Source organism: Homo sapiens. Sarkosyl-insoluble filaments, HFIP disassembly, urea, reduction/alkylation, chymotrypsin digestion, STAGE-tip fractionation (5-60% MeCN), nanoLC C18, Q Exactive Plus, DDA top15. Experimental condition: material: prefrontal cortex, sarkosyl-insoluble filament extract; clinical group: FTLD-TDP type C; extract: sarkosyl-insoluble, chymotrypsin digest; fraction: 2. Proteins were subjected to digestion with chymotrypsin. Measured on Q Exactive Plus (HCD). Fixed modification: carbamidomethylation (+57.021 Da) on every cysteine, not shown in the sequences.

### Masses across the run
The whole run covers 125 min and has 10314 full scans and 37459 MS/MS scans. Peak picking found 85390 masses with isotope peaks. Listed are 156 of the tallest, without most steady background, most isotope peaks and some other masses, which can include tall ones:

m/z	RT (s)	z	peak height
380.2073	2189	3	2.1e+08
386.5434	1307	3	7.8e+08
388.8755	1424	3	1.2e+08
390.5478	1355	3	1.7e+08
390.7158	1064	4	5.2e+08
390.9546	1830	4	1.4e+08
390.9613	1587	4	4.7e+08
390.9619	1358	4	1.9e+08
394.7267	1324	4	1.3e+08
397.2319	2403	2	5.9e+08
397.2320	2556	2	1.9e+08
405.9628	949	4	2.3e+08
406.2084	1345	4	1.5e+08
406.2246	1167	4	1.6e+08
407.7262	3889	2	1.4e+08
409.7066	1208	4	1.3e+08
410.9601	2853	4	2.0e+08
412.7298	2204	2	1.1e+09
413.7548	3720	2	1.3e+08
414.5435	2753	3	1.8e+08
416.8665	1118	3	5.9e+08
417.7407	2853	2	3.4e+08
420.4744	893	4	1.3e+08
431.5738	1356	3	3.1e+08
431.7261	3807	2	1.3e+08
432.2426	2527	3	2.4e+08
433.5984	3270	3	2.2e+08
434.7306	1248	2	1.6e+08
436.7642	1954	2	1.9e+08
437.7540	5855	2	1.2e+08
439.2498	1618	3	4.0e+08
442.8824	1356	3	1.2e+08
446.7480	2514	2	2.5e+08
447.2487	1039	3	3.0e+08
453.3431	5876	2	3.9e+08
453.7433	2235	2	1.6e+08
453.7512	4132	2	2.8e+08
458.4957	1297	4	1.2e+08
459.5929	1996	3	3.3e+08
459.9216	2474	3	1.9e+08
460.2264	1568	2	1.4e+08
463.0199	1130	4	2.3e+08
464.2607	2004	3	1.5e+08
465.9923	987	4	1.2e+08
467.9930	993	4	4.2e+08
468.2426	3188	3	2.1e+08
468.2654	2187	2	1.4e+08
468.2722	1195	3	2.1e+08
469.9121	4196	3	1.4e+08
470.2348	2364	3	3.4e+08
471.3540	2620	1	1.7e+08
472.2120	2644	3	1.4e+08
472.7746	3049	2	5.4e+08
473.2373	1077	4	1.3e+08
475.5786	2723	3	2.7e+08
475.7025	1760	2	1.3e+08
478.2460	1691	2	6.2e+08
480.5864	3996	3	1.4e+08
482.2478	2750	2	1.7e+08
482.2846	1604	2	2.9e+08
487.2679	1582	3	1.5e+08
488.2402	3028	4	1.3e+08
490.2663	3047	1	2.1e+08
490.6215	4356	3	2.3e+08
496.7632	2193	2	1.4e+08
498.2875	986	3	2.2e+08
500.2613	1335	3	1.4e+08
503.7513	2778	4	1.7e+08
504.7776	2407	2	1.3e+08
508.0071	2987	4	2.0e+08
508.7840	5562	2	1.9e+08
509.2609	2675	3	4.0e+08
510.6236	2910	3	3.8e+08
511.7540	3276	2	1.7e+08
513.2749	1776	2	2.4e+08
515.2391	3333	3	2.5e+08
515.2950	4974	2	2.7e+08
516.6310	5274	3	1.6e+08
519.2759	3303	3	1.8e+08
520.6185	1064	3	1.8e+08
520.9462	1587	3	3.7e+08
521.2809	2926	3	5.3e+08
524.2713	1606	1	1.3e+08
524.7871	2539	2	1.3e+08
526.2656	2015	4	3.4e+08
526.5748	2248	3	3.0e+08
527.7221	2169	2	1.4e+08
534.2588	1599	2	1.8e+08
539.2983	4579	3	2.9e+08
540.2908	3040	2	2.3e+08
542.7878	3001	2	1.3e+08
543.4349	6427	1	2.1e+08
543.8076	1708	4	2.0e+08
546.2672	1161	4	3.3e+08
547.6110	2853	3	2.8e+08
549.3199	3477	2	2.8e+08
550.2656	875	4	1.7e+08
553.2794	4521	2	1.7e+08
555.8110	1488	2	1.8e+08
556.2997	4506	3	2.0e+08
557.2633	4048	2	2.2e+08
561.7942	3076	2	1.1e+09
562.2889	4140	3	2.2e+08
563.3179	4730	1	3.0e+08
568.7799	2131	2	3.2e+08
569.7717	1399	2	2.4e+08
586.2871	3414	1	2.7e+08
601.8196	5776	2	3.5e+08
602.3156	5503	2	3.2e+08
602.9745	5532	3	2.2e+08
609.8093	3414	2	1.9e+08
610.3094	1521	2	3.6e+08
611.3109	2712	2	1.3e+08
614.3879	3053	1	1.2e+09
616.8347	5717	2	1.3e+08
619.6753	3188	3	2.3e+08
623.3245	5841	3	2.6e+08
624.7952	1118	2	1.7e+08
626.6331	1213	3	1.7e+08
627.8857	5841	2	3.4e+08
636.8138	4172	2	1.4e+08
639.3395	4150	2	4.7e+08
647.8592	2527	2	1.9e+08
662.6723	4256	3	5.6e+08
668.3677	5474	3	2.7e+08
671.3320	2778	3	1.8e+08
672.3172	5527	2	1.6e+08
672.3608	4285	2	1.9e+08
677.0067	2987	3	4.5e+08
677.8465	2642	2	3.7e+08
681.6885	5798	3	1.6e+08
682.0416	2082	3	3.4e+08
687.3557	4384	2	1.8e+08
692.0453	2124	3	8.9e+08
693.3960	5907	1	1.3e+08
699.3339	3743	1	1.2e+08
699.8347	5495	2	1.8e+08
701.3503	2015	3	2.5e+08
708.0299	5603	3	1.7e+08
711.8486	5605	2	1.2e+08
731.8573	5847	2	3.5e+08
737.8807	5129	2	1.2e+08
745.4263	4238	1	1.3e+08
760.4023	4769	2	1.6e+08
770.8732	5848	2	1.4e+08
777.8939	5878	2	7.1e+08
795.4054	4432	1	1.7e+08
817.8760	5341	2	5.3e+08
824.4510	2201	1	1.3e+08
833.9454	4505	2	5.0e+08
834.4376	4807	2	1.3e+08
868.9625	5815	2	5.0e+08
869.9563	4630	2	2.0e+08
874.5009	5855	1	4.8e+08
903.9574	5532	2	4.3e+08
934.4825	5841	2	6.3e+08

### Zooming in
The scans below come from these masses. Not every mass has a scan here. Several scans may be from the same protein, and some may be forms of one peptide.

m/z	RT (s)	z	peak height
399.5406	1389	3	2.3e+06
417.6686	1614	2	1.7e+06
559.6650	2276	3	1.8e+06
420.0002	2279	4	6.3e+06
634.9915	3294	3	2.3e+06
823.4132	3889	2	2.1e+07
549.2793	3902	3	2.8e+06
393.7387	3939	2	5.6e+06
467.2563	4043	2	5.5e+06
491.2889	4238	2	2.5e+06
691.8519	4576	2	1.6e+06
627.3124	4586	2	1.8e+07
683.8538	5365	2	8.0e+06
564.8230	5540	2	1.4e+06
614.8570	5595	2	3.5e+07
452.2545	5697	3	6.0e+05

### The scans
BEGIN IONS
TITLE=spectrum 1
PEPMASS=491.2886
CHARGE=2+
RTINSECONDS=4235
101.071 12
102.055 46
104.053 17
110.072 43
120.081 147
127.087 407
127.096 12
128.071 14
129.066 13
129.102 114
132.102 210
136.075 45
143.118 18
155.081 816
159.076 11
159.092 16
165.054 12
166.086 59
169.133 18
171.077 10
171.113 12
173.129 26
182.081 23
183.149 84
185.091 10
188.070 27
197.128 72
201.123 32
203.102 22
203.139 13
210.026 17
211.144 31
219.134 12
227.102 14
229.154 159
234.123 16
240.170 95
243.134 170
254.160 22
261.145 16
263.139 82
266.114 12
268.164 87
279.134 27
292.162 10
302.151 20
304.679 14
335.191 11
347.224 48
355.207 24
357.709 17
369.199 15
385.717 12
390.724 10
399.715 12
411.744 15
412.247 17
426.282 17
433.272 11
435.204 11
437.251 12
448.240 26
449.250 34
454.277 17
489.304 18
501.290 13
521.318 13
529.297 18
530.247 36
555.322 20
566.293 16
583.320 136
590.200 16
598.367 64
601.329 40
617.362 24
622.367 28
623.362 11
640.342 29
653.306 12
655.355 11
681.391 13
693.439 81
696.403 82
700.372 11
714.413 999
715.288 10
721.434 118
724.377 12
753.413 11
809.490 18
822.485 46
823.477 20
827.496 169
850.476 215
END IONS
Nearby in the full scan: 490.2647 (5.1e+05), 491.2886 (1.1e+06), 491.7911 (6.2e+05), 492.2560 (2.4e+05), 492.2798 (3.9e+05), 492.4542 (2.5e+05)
Assignments: 132.102 = y1, 261.145 = y2, 617.362 = y5, 714.413 = y6, 357.709 = y6 2+, 827.496 = y7, 155.081 = b2, 268.164 = b3, 521.318 = b5, 622.367 = b6, 721.434 = b7, 850.476 = b8, 243.134 = y2-H2O, 696.403 = y6-H2O, 809.490 = y7-H2O, 127.087 = a2, 240.170 = a3, 693.439 = a7, 822.485 = a8, 173.129 = int(TV-CO), 183.149 = int(PL-CO), 201.123 = int(TV), 211.144 = int(PL), 254.160 = int(PR), 355.207 = int(PRT), 454.277 = int(PRTV), 583.320 = int(PRTVE), 102.055 = Imm-E
Match: GPLPRTVEL 0.99
From: Glutathione S-transferase kappa 1 (GSTK1, Q9Y2Q3)

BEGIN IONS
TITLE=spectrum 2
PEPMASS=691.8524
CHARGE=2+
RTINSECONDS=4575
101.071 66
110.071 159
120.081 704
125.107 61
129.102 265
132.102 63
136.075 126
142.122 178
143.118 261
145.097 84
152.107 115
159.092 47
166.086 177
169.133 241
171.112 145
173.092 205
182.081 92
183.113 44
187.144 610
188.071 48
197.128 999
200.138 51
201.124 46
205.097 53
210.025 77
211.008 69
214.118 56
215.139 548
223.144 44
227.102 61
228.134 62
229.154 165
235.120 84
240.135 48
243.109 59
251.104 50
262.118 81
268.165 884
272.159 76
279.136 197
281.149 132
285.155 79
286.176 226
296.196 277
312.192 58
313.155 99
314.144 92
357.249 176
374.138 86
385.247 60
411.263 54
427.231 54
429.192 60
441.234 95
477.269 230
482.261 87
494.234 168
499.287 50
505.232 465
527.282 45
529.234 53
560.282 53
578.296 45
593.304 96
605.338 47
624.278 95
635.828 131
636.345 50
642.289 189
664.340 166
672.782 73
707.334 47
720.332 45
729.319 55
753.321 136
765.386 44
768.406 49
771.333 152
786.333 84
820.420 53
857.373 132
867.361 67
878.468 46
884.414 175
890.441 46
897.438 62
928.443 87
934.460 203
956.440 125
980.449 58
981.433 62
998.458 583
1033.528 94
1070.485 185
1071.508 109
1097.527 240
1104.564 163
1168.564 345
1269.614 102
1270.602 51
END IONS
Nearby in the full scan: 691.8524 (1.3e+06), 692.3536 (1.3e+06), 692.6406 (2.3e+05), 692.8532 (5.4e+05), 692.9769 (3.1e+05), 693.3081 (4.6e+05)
Assignments: 132.102 = y1, 279.136 = y2, 505.232 = y4, 642.289 = y5, 771.333 = y6, 884.414 = y7, 998.458 = y8, 1097.527 = y9, 1168.564 = y10, 1269.614 = y11, 215.139 = b2, 286.176 = b3, 385.247 = b4, 499.287 = b5, 878.468 = b8, 1104.564 = b10, 441.234 = y4-CH4SO, 578.296 = y5-CH4SO, 624.278 = y5-H2O, 707.334 = y6-CH4SO, 753.321 = y6-H2O, 820.420 = y7-CH4SO, 934.460 = y8-CH4SO, 980.449 = y8-H2O, 981.433 = y8-NH3, 1033.528 = y9-CH4SO, 197.128 = b2-H2O, 268.165 = b3-H2O, 482.261 = b5-NH3, 187.144 = a2, 357.249 = a4, 143.118 = int(AV-CO), 145.097 = int(TA-CO), 171.112 = int(AV), 173.092 = int(TA), 200.138 = int(NL-CO), 214.118 = int(VN), 227.102 = int(PE), 228.134 = int(NL), 235.120 = int(HP), 272.159 = int(TAV), 285.155 = int(AVN), 374.138 = int(PEM(ox)), 494.234 = int(NLEH), 110.071 = Imm-H
Match: LTAVNLEHPEM(ox)L 0.99
From: Glutathione S-transferase kappa 1 (GSTK1, Q9Y2Q3)

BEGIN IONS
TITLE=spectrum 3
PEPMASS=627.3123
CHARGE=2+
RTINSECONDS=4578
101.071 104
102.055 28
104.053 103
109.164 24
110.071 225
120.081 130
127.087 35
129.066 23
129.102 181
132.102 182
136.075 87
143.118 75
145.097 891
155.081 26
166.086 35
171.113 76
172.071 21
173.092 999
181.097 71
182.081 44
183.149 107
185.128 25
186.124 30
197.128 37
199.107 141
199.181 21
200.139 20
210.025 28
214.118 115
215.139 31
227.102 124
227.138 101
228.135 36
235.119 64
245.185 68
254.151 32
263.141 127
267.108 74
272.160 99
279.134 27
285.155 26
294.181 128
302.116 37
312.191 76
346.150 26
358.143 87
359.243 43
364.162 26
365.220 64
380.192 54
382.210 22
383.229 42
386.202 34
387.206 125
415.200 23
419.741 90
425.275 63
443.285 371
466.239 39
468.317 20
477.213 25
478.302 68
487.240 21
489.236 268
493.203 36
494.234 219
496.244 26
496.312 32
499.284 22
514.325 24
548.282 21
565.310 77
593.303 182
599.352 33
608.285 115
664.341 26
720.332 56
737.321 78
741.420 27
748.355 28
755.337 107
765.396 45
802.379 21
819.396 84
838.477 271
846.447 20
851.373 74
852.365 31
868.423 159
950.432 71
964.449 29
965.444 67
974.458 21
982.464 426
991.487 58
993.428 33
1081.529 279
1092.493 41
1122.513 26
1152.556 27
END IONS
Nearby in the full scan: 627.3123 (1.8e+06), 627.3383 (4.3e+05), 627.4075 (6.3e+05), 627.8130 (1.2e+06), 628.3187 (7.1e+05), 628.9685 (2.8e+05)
Assignments: 132.102 = y1, 263.141 = y2, 489.236 = y4, 755.337 = y6, 868.423 = y7, 982.464 = y8, 1081.529 = y9, 173.092 = b2, 272.160 = b3, 386.202 = b4, 499.284 = b5, 991.487 = b9, 496.244 = b9 2+, 1122.513 = b10, 608.285 = y5-H2O, 737.321 = y6-H2O, 964.449 = y8-H2O, 965.444 = y8-NH3, 155.081 = b2-H2O, 254.151 = b3-H2O, 748.355 = b7-NH3, 974.458 = b9-NH3, 487.240 = b9-H2O 2+, 145.097 = a2, 143.118 = int(AV-CO), 171.113 = int(AV), 186.124 = int(VN-CO), 199.107 = int(PE-CO), 200.139 = int(NL-CO), 214.118 = int(VN), 227.102 = int(PE), 228.135 = int(NL), 235.119 = int(HP), 267.108 = int(EH), 285.155 = int(AVN), 346.150 = int(EHP-H2O), 358.143 = int(PEM), 364.162 = int(EHP), 380.192 = int(LEH), 493.203 = int(EHPE), 494.234 = int(NLEH), 102.055 = Imm-E, 104.053 = Imm-M, 110.071 = Imm-H
Match: TAVNLEHPEML 0.99
From: Glutathione S-transferase kappa 1 (GSTK1, Q9Y2Q3)

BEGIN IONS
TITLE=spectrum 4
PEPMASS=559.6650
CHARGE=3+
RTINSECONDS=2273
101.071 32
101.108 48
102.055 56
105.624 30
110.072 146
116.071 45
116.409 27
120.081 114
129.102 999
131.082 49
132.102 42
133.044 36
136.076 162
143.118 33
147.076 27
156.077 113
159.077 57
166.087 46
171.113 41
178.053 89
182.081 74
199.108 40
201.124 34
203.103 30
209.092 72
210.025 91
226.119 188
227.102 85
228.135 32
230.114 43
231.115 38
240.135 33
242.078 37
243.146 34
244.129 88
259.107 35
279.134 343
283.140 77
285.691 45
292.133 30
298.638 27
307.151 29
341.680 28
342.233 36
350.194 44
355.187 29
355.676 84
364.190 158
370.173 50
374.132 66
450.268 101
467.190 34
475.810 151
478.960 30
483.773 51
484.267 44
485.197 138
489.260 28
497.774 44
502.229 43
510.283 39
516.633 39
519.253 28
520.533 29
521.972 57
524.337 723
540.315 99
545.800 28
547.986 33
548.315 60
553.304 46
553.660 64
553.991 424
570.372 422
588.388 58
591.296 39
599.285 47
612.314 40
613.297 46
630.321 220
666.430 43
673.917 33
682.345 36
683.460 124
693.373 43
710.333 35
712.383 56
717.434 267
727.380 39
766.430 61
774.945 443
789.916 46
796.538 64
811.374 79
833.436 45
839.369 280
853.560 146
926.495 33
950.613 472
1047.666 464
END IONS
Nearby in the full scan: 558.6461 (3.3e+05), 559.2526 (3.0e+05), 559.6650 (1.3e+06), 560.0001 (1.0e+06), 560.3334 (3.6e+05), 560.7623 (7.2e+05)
Assignments: 132.102 = y1, 570.372 = y5, 285.691 = y5 2+, 683.460 = y6, 342.233 = y6 2+, 796.538 = y7, 853.560 = y8, 950.613 = y9, 475.810 = y9 2+, 1047.666 = y10, 524.337 = y10 2+, 588.388 = y11 2+, 673.917 = y13 2+, 717.434 = y14 2+, 774.945 = y15 2+, 244.129 = b2, 166.087 = b3 2+, 502.229 = b5, 630.321 = b6, 727.380 = b7, 364.190 = b7 2+, 497.774 = b10 2+, 171.113 = y2-H2O, 666.430 = y6-NH3, 766.430 = y15-NH3 2+, 226.119 = b2-H2O, 227.102 = b2-NH3, 370.173 = b4-H2O, 485.197 = b5-NH3, 612.314 = b6-H2O, 613.297 = b6-NH3, 307.151 = b6-NH3 2+, 355.187 = b7-H2O 2+, 355.676 = b7-NH3 2+, 489.260 = b10-NH3 2+, 545.800 = b11-NH3 2+, 101.108 = a1, 553.660 = p-H2O 3+, 553.991 = p-NH3 3+, 243.146 = int(NK), 374.132 = int(DSGN)
Match: KDSGNKPPGLLPRKGL 0.99
From: Glutathione S-transferase kappa 1 (GSTK1, Q9Y2Q3)

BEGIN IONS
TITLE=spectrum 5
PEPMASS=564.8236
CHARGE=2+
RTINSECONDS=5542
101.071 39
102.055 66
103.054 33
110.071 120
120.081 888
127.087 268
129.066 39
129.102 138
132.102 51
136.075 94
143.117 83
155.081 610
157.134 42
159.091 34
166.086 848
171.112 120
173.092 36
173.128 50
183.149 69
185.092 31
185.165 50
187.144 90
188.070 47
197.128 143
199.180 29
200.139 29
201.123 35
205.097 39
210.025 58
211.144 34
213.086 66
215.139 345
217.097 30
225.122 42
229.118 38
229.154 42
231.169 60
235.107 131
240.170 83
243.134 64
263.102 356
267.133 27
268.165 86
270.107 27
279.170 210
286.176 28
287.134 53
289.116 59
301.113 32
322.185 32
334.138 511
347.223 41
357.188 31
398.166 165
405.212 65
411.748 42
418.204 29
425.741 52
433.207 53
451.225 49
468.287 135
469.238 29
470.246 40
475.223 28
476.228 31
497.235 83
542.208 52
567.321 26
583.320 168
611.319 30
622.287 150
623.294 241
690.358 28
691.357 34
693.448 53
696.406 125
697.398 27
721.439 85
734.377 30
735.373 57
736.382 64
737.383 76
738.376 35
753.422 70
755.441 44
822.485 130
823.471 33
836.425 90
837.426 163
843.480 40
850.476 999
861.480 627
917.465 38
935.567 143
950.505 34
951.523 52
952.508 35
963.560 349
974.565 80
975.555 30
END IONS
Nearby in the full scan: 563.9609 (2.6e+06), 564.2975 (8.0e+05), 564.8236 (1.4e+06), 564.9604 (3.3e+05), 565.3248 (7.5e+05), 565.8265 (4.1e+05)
Against scan 1, this peptide measures about 147.07 Da heavier. Recurring here: that scan's b2, b3, b7 and b8. Shifted by that mass: that scan's y1 to 279.170 (y2 here), y6 to 861.480 (y7 here), y7 to 974.565 (y8 here).
Assignments: 166.086 = y1, 279.170 = y2, 861.480 = y7, 974.565 = y8, 155.081 = b2, 268.165 = b3, 721.439 = b7, 850.476 = b8, 425.741 = b8 2+, 963.560 = b9, 127.087 = a2, 240.170 = a3, 822.485 = a8, 935.567 = a9, 173.128 = int(TV-CO), 183.149 = int(PL-CO), 201.123 = int(TV), 211.144 = int(PL), 215.139 = int(EL-CO), 225.122 = int(EL-H2O), 229.118 = int(VE), 243.134 = int(EL), 583.320 = int(PRTVE), 696.406 = int(PRTVEL), 102.055 = Imm-E, 120.081 = Imm-F
Match: GPLPRTVELF 0.95
From: Glutathione S-transferase kappa 1 (GSTK1, Q9Y2Q3)

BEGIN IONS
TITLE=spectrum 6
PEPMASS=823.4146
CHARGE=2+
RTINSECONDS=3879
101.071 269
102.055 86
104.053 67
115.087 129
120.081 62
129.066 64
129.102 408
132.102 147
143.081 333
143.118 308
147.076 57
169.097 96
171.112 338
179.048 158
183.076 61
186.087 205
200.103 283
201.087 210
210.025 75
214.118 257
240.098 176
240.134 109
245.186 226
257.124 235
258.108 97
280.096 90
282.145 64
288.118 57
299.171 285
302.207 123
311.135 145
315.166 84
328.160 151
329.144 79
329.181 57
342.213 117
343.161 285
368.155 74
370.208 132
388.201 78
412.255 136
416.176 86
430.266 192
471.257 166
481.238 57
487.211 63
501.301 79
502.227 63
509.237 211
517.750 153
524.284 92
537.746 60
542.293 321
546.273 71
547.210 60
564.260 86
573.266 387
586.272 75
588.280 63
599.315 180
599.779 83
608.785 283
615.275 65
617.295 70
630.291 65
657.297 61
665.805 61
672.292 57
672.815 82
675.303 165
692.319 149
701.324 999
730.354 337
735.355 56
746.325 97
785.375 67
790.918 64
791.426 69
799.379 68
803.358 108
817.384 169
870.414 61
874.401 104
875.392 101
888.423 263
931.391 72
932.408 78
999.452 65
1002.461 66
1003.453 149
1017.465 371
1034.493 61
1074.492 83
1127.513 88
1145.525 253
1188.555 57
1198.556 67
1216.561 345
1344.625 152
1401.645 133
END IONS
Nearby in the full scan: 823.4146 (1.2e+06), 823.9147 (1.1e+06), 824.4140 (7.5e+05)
Assignments: 132.102 = y1, 245.186 = y2, 302.207 = y3, 430.266 = y4, 501.301 = y5, 143.081 = b2, 214.118 = b3, 343.161 = b4, 471.257 = b5, 542.293 = b6, 599.315 = b7, 730.354 = b8, 817.384 = b9, 888.423 = b10, 1017.465 = b11, 509.237 = b11 2+, 1145.525 = b12, 573.266 = b12 2+, 1216.561 = b13, 608.785 = b13 2+, 1344.625 = b14, 672.815 = b14 2+, 1401.645 = b15, 701.324 = b15 2+, 412.255 = y4-H2O, 524.284 = b6-H2O, 799.379 = b9-H2O, 870.414 = b10-H2O, 999.452 = b11-H2O, 1127.513 = b12-H2O, 564.260 = b12-H2O 2+, 1198.556 = b13-H2O, 599.779 = b13-H2O 2+, 692.319 = b15-H2O 2+, 115.087 = a2, 315.166 = a4, 129.066 = int(AG), 143.118 = int(GL-CO), 171.112 = int(GL), 183.076 = int(AE-H2O), 186.087 = int(QG), 200.103 = int(QA), 201.087 = int(AE), 240.098 = int(EQ-H2O), 257.124 = int(AQG), 258.108 = int(EQ), 288.118 = int(SAE), 299.171 = int(QGL), 311.135 = int(AEQ-H2O), 328.160 = int(QAQ), 329.144 = int(AEQ), 329.181 = int(AEK), 370.208 = int(AQGL), 388.201 = int(KAGM), 416.176 = int(SAEQ), 101.071 = Imm-Q, 102.055 = Imm-E, 104.053 = Imm-M
Match: AAAEKAGMSAEQAQGLL 0.99
From: Glutathione S-transferase kappa 1 (GSTK1, Q9Y2Q3)

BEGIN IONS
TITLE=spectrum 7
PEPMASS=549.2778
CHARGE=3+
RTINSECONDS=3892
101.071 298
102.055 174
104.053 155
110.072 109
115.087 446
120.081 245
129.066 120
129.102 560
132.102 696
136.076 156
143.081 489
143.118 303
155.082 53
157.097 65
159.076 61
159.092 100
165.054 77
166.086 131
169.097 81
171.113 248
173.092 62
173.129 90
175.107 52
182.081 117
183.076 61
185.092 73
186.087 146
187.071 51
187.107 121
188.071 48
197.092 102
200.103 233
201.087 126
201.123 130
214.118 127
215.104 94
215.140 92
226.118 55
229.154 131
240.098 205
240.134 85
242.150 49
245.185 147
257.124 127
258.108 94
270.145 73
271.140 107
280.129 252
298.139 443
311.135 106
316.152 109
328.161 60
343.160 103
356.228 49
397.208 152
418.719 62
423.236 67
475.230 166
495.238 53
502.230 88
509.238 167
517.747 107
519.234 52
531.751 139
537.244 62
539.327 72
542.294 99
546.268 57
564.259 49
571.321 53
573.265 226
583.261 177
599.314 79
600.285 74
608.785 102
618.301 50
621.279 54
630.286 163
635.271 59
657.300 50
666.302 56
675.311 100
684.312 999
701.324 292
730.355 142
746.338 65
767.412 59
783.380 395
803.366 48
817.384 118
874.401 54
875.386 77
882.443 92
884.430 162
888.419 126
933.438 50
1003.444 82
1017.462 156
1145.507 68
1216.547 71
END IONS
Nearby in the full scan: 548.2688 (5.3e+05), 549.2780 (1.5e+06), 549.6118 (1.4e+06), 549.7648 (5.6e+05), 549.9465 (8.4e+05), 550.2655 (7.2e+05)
Same neutral mass as scan 6, in a different charge state and at about the same time. Shared peaks include scan 6's b11, b11 2+, b12 2+, b13, b13 2+, b15 2+, y1 and y2.
Assignments: 132.102 = y1, 245.185 = y2, 143.081 = b2, 214.118 = b3, 343.160 = b4, 542.294 = b6, 599.314 = b7, 730.355 = b8, 817.384 = b9, 888.419 = b10, 1017.462 = b11, 509.238 = b11 2+, 573.265 = b12 2+, 1216.547 = b13, 608.785 = b13 2+, 701.324 = b15 2+, 564.259 = b12-H2O 2+, 115.087 = a2, 571.321 = a7, 257.124 = int(AQG), 328.161 = int(QAQ), 101.071 = Imm-Q, 102.055 = Imm-E, 104.053 = Imm-M
Match: AAAEKAGMSAEQAQGLL 0.99
From: Glutathione S-transferase kappa 1 (GSTK1, Q9Y2Q3)

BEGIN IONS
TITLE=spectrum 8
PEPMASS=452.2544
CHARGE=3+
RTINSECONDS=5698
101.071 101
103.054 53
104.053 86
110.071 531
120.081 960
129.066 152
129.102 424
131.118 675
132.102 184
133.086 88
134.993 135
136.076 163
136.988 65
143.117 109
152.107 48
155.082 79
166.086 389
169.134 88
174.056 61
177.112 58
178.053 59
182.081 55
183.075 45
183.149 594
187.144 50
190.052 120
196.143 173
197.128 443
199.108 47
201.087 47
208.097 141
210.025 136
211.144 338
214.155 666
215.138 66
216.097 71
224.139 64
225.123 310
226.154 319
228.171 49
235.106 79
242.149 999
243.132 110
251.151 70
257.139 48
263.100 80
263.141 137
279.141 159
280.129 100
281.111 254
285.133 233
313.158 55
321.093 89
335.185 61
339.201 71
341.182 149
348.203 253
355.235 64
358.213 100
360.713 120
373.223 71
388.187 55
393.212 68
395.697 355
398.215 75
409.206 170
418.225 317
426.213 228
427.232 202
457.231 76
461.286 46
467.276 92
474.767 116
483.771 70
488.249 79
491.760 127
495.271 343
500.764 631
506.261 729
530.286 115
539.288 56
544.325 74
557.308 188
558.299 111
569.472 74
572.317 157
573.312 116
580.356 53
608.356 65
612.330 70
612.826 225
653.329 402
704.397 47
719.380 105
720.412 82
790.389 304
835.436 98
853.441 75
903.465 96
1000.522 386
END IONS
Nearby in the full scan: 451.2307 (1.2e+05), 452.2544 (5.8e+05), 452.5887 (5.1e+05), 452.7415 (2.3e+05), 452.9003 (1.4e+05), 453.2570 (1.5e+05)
Assignments: 166.086 = y1, 281.111 = y2, 409.206 = y3, 506.261 = y4, 653.329 = y5, 790.389 = y6, 395.697 = y6 2+, 903.465 = y7, 1000.522 = y8, 500.764 = y8 2+, 557.308 = y9 2+, 242.149 = b2, 355.235 = b3, 263.100 = y2-H2O, 488.249 = y4-H2O, 491.760 = y8-H2O 2+, 612.330 = y10-H2O 2+, 612.826 = y10-NH3 2+, 224.139 = b2-H2O, 225.123 = b2-NH3, 214.155 = a2, 183.149 = int(IP-CO), 211.144 = int(IP), 226.154 = int(PK), 251.151 = int(IH), 257.139 = int(HF-CO), 285.133 = int(HF), 339.201 = int(QIP), 341.182 = int(PKD), 348.203 = int(PIH), 373.223 = int(FPK), 398.215 = int(IHF), 461.286 = int(IPIH), 495.271 = int(PIHF), 101.071 = Imm-Q, 110.071 = Imm-H, 120.081 = Imm-F
Match: LQIPIHFPKDF 0.99
From: Glutathione S-transferase kappa 1 (GSTK1, Q9Y2Q3)

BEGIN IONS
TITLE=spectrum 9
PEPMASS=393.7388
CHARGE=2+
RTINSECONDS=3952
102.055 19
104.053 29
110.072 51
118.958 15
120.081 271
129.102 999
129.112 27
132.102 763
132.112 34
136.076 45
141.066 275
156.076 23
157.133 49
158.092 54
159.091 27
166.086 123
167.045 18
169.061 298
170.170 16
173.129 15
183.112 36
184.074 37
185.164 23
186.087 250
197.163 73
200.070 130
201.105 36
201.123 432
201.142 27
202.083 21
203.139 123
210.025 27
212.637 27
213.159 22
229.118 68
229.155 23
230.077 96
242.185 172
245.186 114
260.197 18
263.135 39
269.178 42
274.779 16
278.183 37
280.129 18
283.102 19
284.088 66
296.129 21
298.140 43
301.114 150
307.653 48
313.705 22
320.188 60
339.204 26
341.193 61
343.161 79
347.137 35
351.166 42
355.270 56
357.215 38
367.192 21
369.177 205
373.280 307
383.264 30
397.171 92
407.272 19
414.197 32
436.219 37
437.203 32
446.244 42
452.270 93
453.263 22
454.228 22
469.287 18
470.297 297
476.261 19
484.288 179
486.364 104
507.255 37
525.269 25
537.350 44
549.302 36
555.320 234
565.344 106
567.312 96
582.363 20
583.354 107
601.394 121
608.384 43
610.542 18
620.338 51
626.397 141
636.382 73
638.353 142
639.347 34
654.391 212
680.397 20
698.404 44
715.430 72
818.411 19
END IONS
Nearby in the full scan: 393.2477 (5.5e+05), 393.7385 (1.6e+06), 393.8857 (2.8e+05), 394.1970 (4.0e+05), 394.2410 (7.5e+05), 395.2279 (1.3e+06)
Assignments: 132.102 = y1, 245.186 = y2, 373.280 = y3, 486.364 = y4, 601.394 = y5, 715.430 = y6, 186.087 = b2, 301.114 = b3, 414.197 = b4, 355.270 = y3-H2O, 698.404 = y6-NH3, 169.061 = b2-NH3, 283.102 = b3-H2O, 284.088 = b3-NH3, 397.171 = b4-NH3, 525.269 = b5-NH3, 263.135 = b5-NH3 2+, 638.353 = b6-NH3, 158.092 = a2, 343.161 = int(NDL), 357.215 = int(DLK), 470.297 = int(DLKL)
Match: ANDLKLL 0.80; or ANDILKL 0.15
From: Glutathione S-transferase kappa 1 (GSTK1, Q9Y2Q3), if the peptide is right

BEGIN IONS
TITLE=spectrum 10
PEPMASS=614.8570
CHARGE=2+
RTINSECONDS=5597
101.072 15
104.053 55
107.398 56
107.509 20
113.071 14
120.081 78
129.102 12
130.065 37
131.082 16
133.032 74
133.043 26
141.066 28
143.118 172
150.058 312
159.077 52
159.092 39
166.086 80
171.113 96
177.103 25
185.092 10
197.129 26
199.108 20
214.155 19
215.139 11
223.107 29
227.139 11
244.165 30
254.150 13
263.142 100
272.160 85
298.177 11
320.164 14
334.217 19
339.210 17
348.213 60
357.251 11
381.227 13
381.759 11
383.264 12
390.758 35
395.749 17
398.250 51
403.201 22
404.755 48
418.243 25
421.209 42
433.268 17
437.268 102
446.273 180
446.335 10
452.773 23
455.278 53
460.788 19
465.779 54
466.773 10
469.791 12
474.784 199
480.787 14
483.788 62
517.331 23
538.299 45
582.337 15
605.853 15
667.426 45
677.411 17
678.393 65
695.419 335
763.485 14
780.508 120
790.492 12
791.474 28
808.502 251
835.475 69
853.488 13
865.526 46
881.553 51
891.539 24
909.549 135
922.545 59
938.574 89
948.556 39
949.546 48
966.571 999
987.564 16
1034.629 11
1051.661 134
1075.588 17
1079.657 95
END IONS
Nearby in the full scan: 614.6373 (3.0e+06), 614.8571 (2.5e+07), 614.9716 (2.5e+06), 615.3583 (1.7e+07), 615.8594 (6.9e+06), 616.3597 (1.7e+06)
Assignments: 150.058 = y1, 263.142 = y2, 320.164 = y3, 421.209 = y4, 987.564 = y9, 398.250 = b3, 582.337 = b5, 695.419 = b6, 348.213 = b6 2+, 808.502 = b7, 404.755 = b7 2+, 909.549 = b8, 455.278 = b8 2+, 966.571 = b9, 483.788 = b9 2+, 1079.657 = b10, 403.201 = y4-H2O, 381.227 = b3-NH3, 677.411 = b6-H2O, 678.393 = b6-NH3, 339.210 = b6-H2O 2+, 790.492 = b7-H2O, 791.474 = b7-NH3, 395.749 = b7-H2O 2+, 891.539 = b8-H2O, 446.273 = b8-H2O 2+, 948.556 = b9-H2O, 949.546 = b9-NH3, 474.784 = b9-H2O 2+, 101.072 = a1, 214.155 = a2, 667.426 = a6, 780.508 = a7, 881.553 = a8, 938.574 = a9, 1051.661 = a10, 605.853 = p-H2O 2+, 131.082 = int(TG-CO), 141.066 = int(TG-H2O), 143.118 = int(GI-CO), 159.077 = int(TG), 171.113 = int(GI), 185.092 = int(PS), 197.129 = int(IT-H2O), 215.139 = int(IT), 254.150 = int(ITG-H2O), 272.160 = int(ITG), 298.177 = int(PSL), 104.053 = Imm-M
Match: QLRPSLITGIM 0.99
From: Glutathione S-transferase kappa 1 (GSTK1, Q9Y2Q3)

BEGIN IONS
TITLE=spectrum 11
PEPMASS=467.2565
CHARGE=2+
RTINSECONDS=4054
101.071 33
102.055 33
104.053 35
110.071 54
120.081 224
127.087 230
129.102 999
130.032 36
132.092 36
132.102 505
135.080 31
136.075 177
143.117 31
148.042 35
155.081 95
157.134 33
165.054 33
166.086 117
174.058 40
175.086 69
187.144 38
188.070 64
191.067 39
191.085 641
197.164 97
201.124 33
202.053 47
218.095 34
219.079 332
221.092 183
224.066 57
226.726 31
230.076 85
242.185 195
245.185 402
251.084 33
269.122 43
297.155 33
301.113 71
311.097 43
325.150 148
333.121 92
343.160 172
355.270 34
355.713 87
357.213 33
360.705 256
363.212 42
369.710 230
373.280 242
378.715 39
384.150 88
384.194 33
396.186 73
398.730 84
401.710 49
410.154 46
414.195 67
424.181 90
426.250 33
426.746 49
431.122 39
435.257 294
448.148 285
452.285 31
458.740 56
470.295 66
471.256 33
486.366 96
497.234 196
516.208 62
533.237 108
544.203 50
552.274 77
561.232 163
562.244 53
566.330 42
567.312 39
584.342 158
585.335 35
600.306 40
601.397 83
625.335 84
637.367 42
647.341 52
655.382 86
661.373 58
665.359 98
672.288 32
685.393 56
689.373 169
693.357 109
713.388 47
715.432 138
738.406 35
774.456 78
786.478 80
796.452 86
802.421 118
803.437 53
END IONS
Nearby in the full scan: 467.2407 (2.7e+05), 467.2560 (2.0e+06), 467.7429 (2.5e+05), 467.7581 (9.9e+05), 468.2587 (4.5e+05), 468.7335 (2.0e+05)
Assignments: 132.102 = y1, 245.185 = y2, 373.280 = y3, 486.366 = y4, 601.397 = y5, 715.432 = y6, 786.478 = y7, 219.079 = b2, 333.121 = b3, 448.148 = b4, 561.232 = b5, 802.421 = b7, 401.710 = b7 2+, 355.270 = y3-H2O, 155.081 = b2-CH4SO, 269.122 = b3-CH4SO, 384.150 = b4-CH4SO, 431.122 = b4-NH3, 497.234 = b5-CH4SO, 544.203 = b5-NH3, 191.085 = a2, 533.237 = a5, 435.257 = p-CH4SO 2+, 458.740 = p-NH3 2+, 301.113 = int(AND), 343.160 = int(NDL), 357.213 = int(DLK), 414.195 = int(ANDL), 470.295 = int(DLKL), 471.256 = int(NDLK), 104.053 = Imm-M
Match: M(ox)ANDLKLL 0.99
From: Glutathione S-transferase kappa 1 (GSTK1, Q9Y2Q3)

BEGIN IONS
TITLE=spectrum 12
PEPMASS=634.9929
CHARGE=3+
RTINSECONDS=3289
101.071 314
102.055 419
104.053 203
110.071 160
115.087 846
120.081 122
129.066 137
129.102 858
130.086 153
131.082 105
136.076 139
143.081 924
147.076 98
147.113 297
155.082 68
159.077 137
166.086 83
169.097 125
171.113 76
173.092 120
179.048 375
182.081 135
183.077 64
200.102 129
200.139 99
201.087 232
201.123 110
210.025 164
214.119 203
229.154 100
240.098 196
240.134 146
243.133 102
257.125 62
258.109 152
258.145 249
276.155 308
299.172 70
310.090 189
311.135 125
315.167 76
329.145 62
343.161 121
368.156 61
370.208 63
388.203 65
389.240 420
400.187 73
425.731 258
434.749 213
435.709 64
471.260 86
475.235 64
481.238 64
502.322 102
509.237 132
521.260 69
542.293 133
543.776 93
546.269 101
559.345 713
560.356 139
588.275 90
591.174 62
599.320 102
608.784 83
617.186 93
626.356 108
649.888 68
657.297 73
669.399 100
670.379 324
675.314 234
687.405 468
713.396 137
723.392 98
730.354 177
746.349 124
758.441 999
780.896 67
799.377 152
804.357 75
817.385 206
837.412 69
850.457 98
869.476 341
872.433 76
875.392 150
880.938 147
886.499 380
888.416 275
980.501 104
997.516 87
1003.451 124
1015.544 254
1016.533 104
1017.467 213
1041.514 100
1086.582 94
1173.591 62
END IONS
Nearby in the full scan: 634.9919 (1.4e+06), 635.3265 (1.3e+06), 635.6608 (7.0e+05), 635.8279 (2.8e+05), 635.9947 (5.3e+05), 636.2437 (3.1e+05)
Relative to scan 6, the neutral mass is about 257.14 Da heavier. Shared peaks include scan 6's b5, b6, b7, b8, b9, b11, b11 2+ and b13 2+. Shifted by that mass: that scan's y1 to 389.240 (y3 here), y2 to 502.322 (y4 here), y3 to 559.345 (y5 here), y4 to 687.405 (y6 here), y5 to 758.441 (y7 here).
Assignments: 147.113 = y1, 276.155 = y2, 389.240 = y3, 502.322 = y4, 559.345 = y5, 687.405 = y6, 758.441 = y7, 886.499 = y8, 1015.544 = y9, 1086.582 = y10, 880.938 = y17 2+, 143.081 = b2, 214.119 = b3, 343.161 = b4, 471.260 = b5, 542.293 = b6, 599.320 = b7, 730.354 = b8, 817.385 = b9, 1017.467 = b11, 509.237 = b11 2+, 608.784 = b13 2+, 129.102 = y1-H2O, 130.086 = y1-NH3, 258.145 = y2-H2O, 669.399 = y6-H2O, 670.379 = y6-NH3, 869.476 = y8-NH3, 434.749 = y8-H2O 2+, 872.433 = y17-NH3 2+, 799.377 = b9-H2O, 435.709 = b10-H2O 2+, 115.087 = a2, 315.167 = a4, 129.066 = int(AG), 131.082 = int(SA-CO), 159.077 = int(SA), 171.113 = int(GL), 173.092 = int(AE-CO), 183.077 = int(AE-H2O), 200.102 = int(QA), 200.139 = int(KA), 201.087 = int(AE), 240.098 = int(EQ-H2O), 243.133 = int(LE), 257.125 = int(AQG), 258.109 = int(EQ), 299.172 = int(QGL), 311.135 = int(AEQ-H2O), 329.145 = int(AEQ), 370.208 = int(AQGL), 388.203 = int(KAGM), 101.071 = Imm-Q, 102.055 = Imm-E, 104.053 = Imm-M
Match: AAAEKAGMSAEQAQGLLEK 0.99
From: Glutathione S-transferase kappa 1 (GSTK1, Q9Y2Q3)

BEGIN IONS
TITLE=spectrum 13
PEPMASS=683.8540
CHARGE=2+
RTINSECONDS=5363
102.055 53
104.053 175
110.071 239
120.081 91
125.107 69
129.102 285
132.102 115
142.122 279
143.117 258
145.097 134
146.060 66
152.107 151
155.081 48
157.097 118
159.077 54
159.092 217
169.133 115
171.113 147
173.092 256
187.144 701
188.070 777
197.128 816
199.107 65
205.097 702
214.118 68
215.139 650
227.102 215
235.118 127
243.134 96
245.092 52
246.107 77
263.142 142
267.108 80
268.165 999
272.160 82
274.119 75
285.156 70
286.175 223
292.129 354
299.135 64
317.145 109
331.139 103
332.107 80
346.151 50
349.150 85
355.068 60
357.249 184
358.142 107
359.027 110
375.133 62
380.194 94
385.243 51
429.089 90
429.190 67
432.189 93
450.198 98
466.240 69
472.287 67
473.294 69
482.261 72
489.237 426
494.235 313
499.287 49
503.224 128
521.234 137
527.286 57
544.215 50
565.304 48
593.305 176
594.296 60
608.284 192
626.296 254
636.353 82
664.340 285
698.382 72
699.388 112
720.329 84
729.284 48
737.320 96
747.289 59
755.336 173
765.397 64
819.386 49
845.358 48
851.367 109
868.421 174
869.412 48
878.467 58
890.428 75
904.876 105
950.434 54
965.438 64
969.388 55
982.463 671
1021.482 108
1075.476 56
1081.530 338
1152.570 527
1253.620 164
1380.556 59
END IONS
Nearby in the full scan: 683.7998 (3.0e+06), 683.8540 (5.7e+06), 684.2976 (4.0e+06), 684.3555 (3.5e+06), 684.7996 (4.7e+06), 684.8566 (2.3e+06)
Against scan 2, this peptide measures about 16.00 Da lighter. The peaks in common include scan 2's b2, b3, b4, b5, b8 and y1. Moved by the same mass: that scan's y2 to 263.142, y4 to 489.237, y5 to 626.296, y6 to 755.336, y7 to 868.421.
Assignments: 132.102 = y1, 263.142 = y2, 489.237 = y4, 626.296 = y5, 755.336 = y6, 868.421 = y7, 982.463 = y8, 1081.530 = y9, 1152.570 = y10, 1253.620 = y11, 215.139 = b2, 286.175 = b3, 385.243 = b4, 499.287 = b5, 878.467 = b8, 608.284 = y5-H2O, 737.320 = y6-H2O, 965.438 = y8-NH3, 197.128 = b2-H2O, 268.165 = b3-H2O, 482.261 = b5-NH3, 187.144 = a2, 357.249 = a4, 143.117 = int(AV-CO), 145.097 = int(TA-CO), 155.081 = int(TA-H2O), 171.113 = int(AV), 173.092 = int(TA), 199.107 = int(PE-CO), 214.118 = int(VN), 227.102 = int(PE), 235.118 = int(HP), 243.134 = int(LE), 267.108 = int(EH), 272.160 = int(TAV), 285.156 = int(AVN), 358.142 = int(PEM), 380.194 = int(LEH), 494.235 = int(NLEH), 102.055 = Imm-E, 104.053 = Imm-M, 110.071 = Imm-H
Match: LTAVNLEHPEML 0.99
From: Glutathione S-transferase kappa 1 (GSTK1, Q9Y2Q3)

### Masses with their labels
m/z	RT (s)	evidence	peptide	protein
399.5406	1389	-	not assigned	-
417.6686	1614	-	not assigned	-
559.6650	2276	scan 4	KDSGNKPPGLLPRKGL	GSTK1
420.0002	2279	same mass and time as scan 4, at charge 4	KDSGNKPPGLLPRKGL	GSTK1
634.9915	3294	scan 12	AAAEKAGMSAEQAQGLLEK	GSTK1
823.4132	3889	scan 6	AAAEKAGMSAEQAQGLL	GSTK1
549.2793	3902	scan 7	AAAEKAGMSAEQAQGLL	GSTK1
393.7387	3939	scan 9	ANDLKLL (uncertain)	GSTK1, if the peptide is right
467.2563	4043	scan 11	M(ox)ANDLKLL	GSTK1
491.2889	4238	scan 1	GPLPRTVEL	GSTK1
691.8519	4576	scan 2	LTAVNLEHPEM(ox)L	GSTK1
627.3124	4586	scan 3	TAVNLEHPEML	GSTK1
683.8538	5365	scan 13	LTAVNLEHPEML	GSTK1
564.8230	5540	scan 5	GPLPRTVELF	GSTK1
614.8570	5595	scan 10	QLRPSLITGIM	GSTK1
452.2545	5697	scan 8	LQIPIHFPKDF	GSTK1

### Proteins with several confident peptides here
- Scans 1, 2, 3, 4, 5, 6, 7, 8, 10, 11, 12 and 13: 10 peptides of Glutathione S-transferase kappa 1 (GSTK1, Q9Y2Q3). These scans cover residues 2-11, 38-64, 66-73, 77-87, 103-114 and 140-158 of its 226 residues. Scan 9 may belong here too.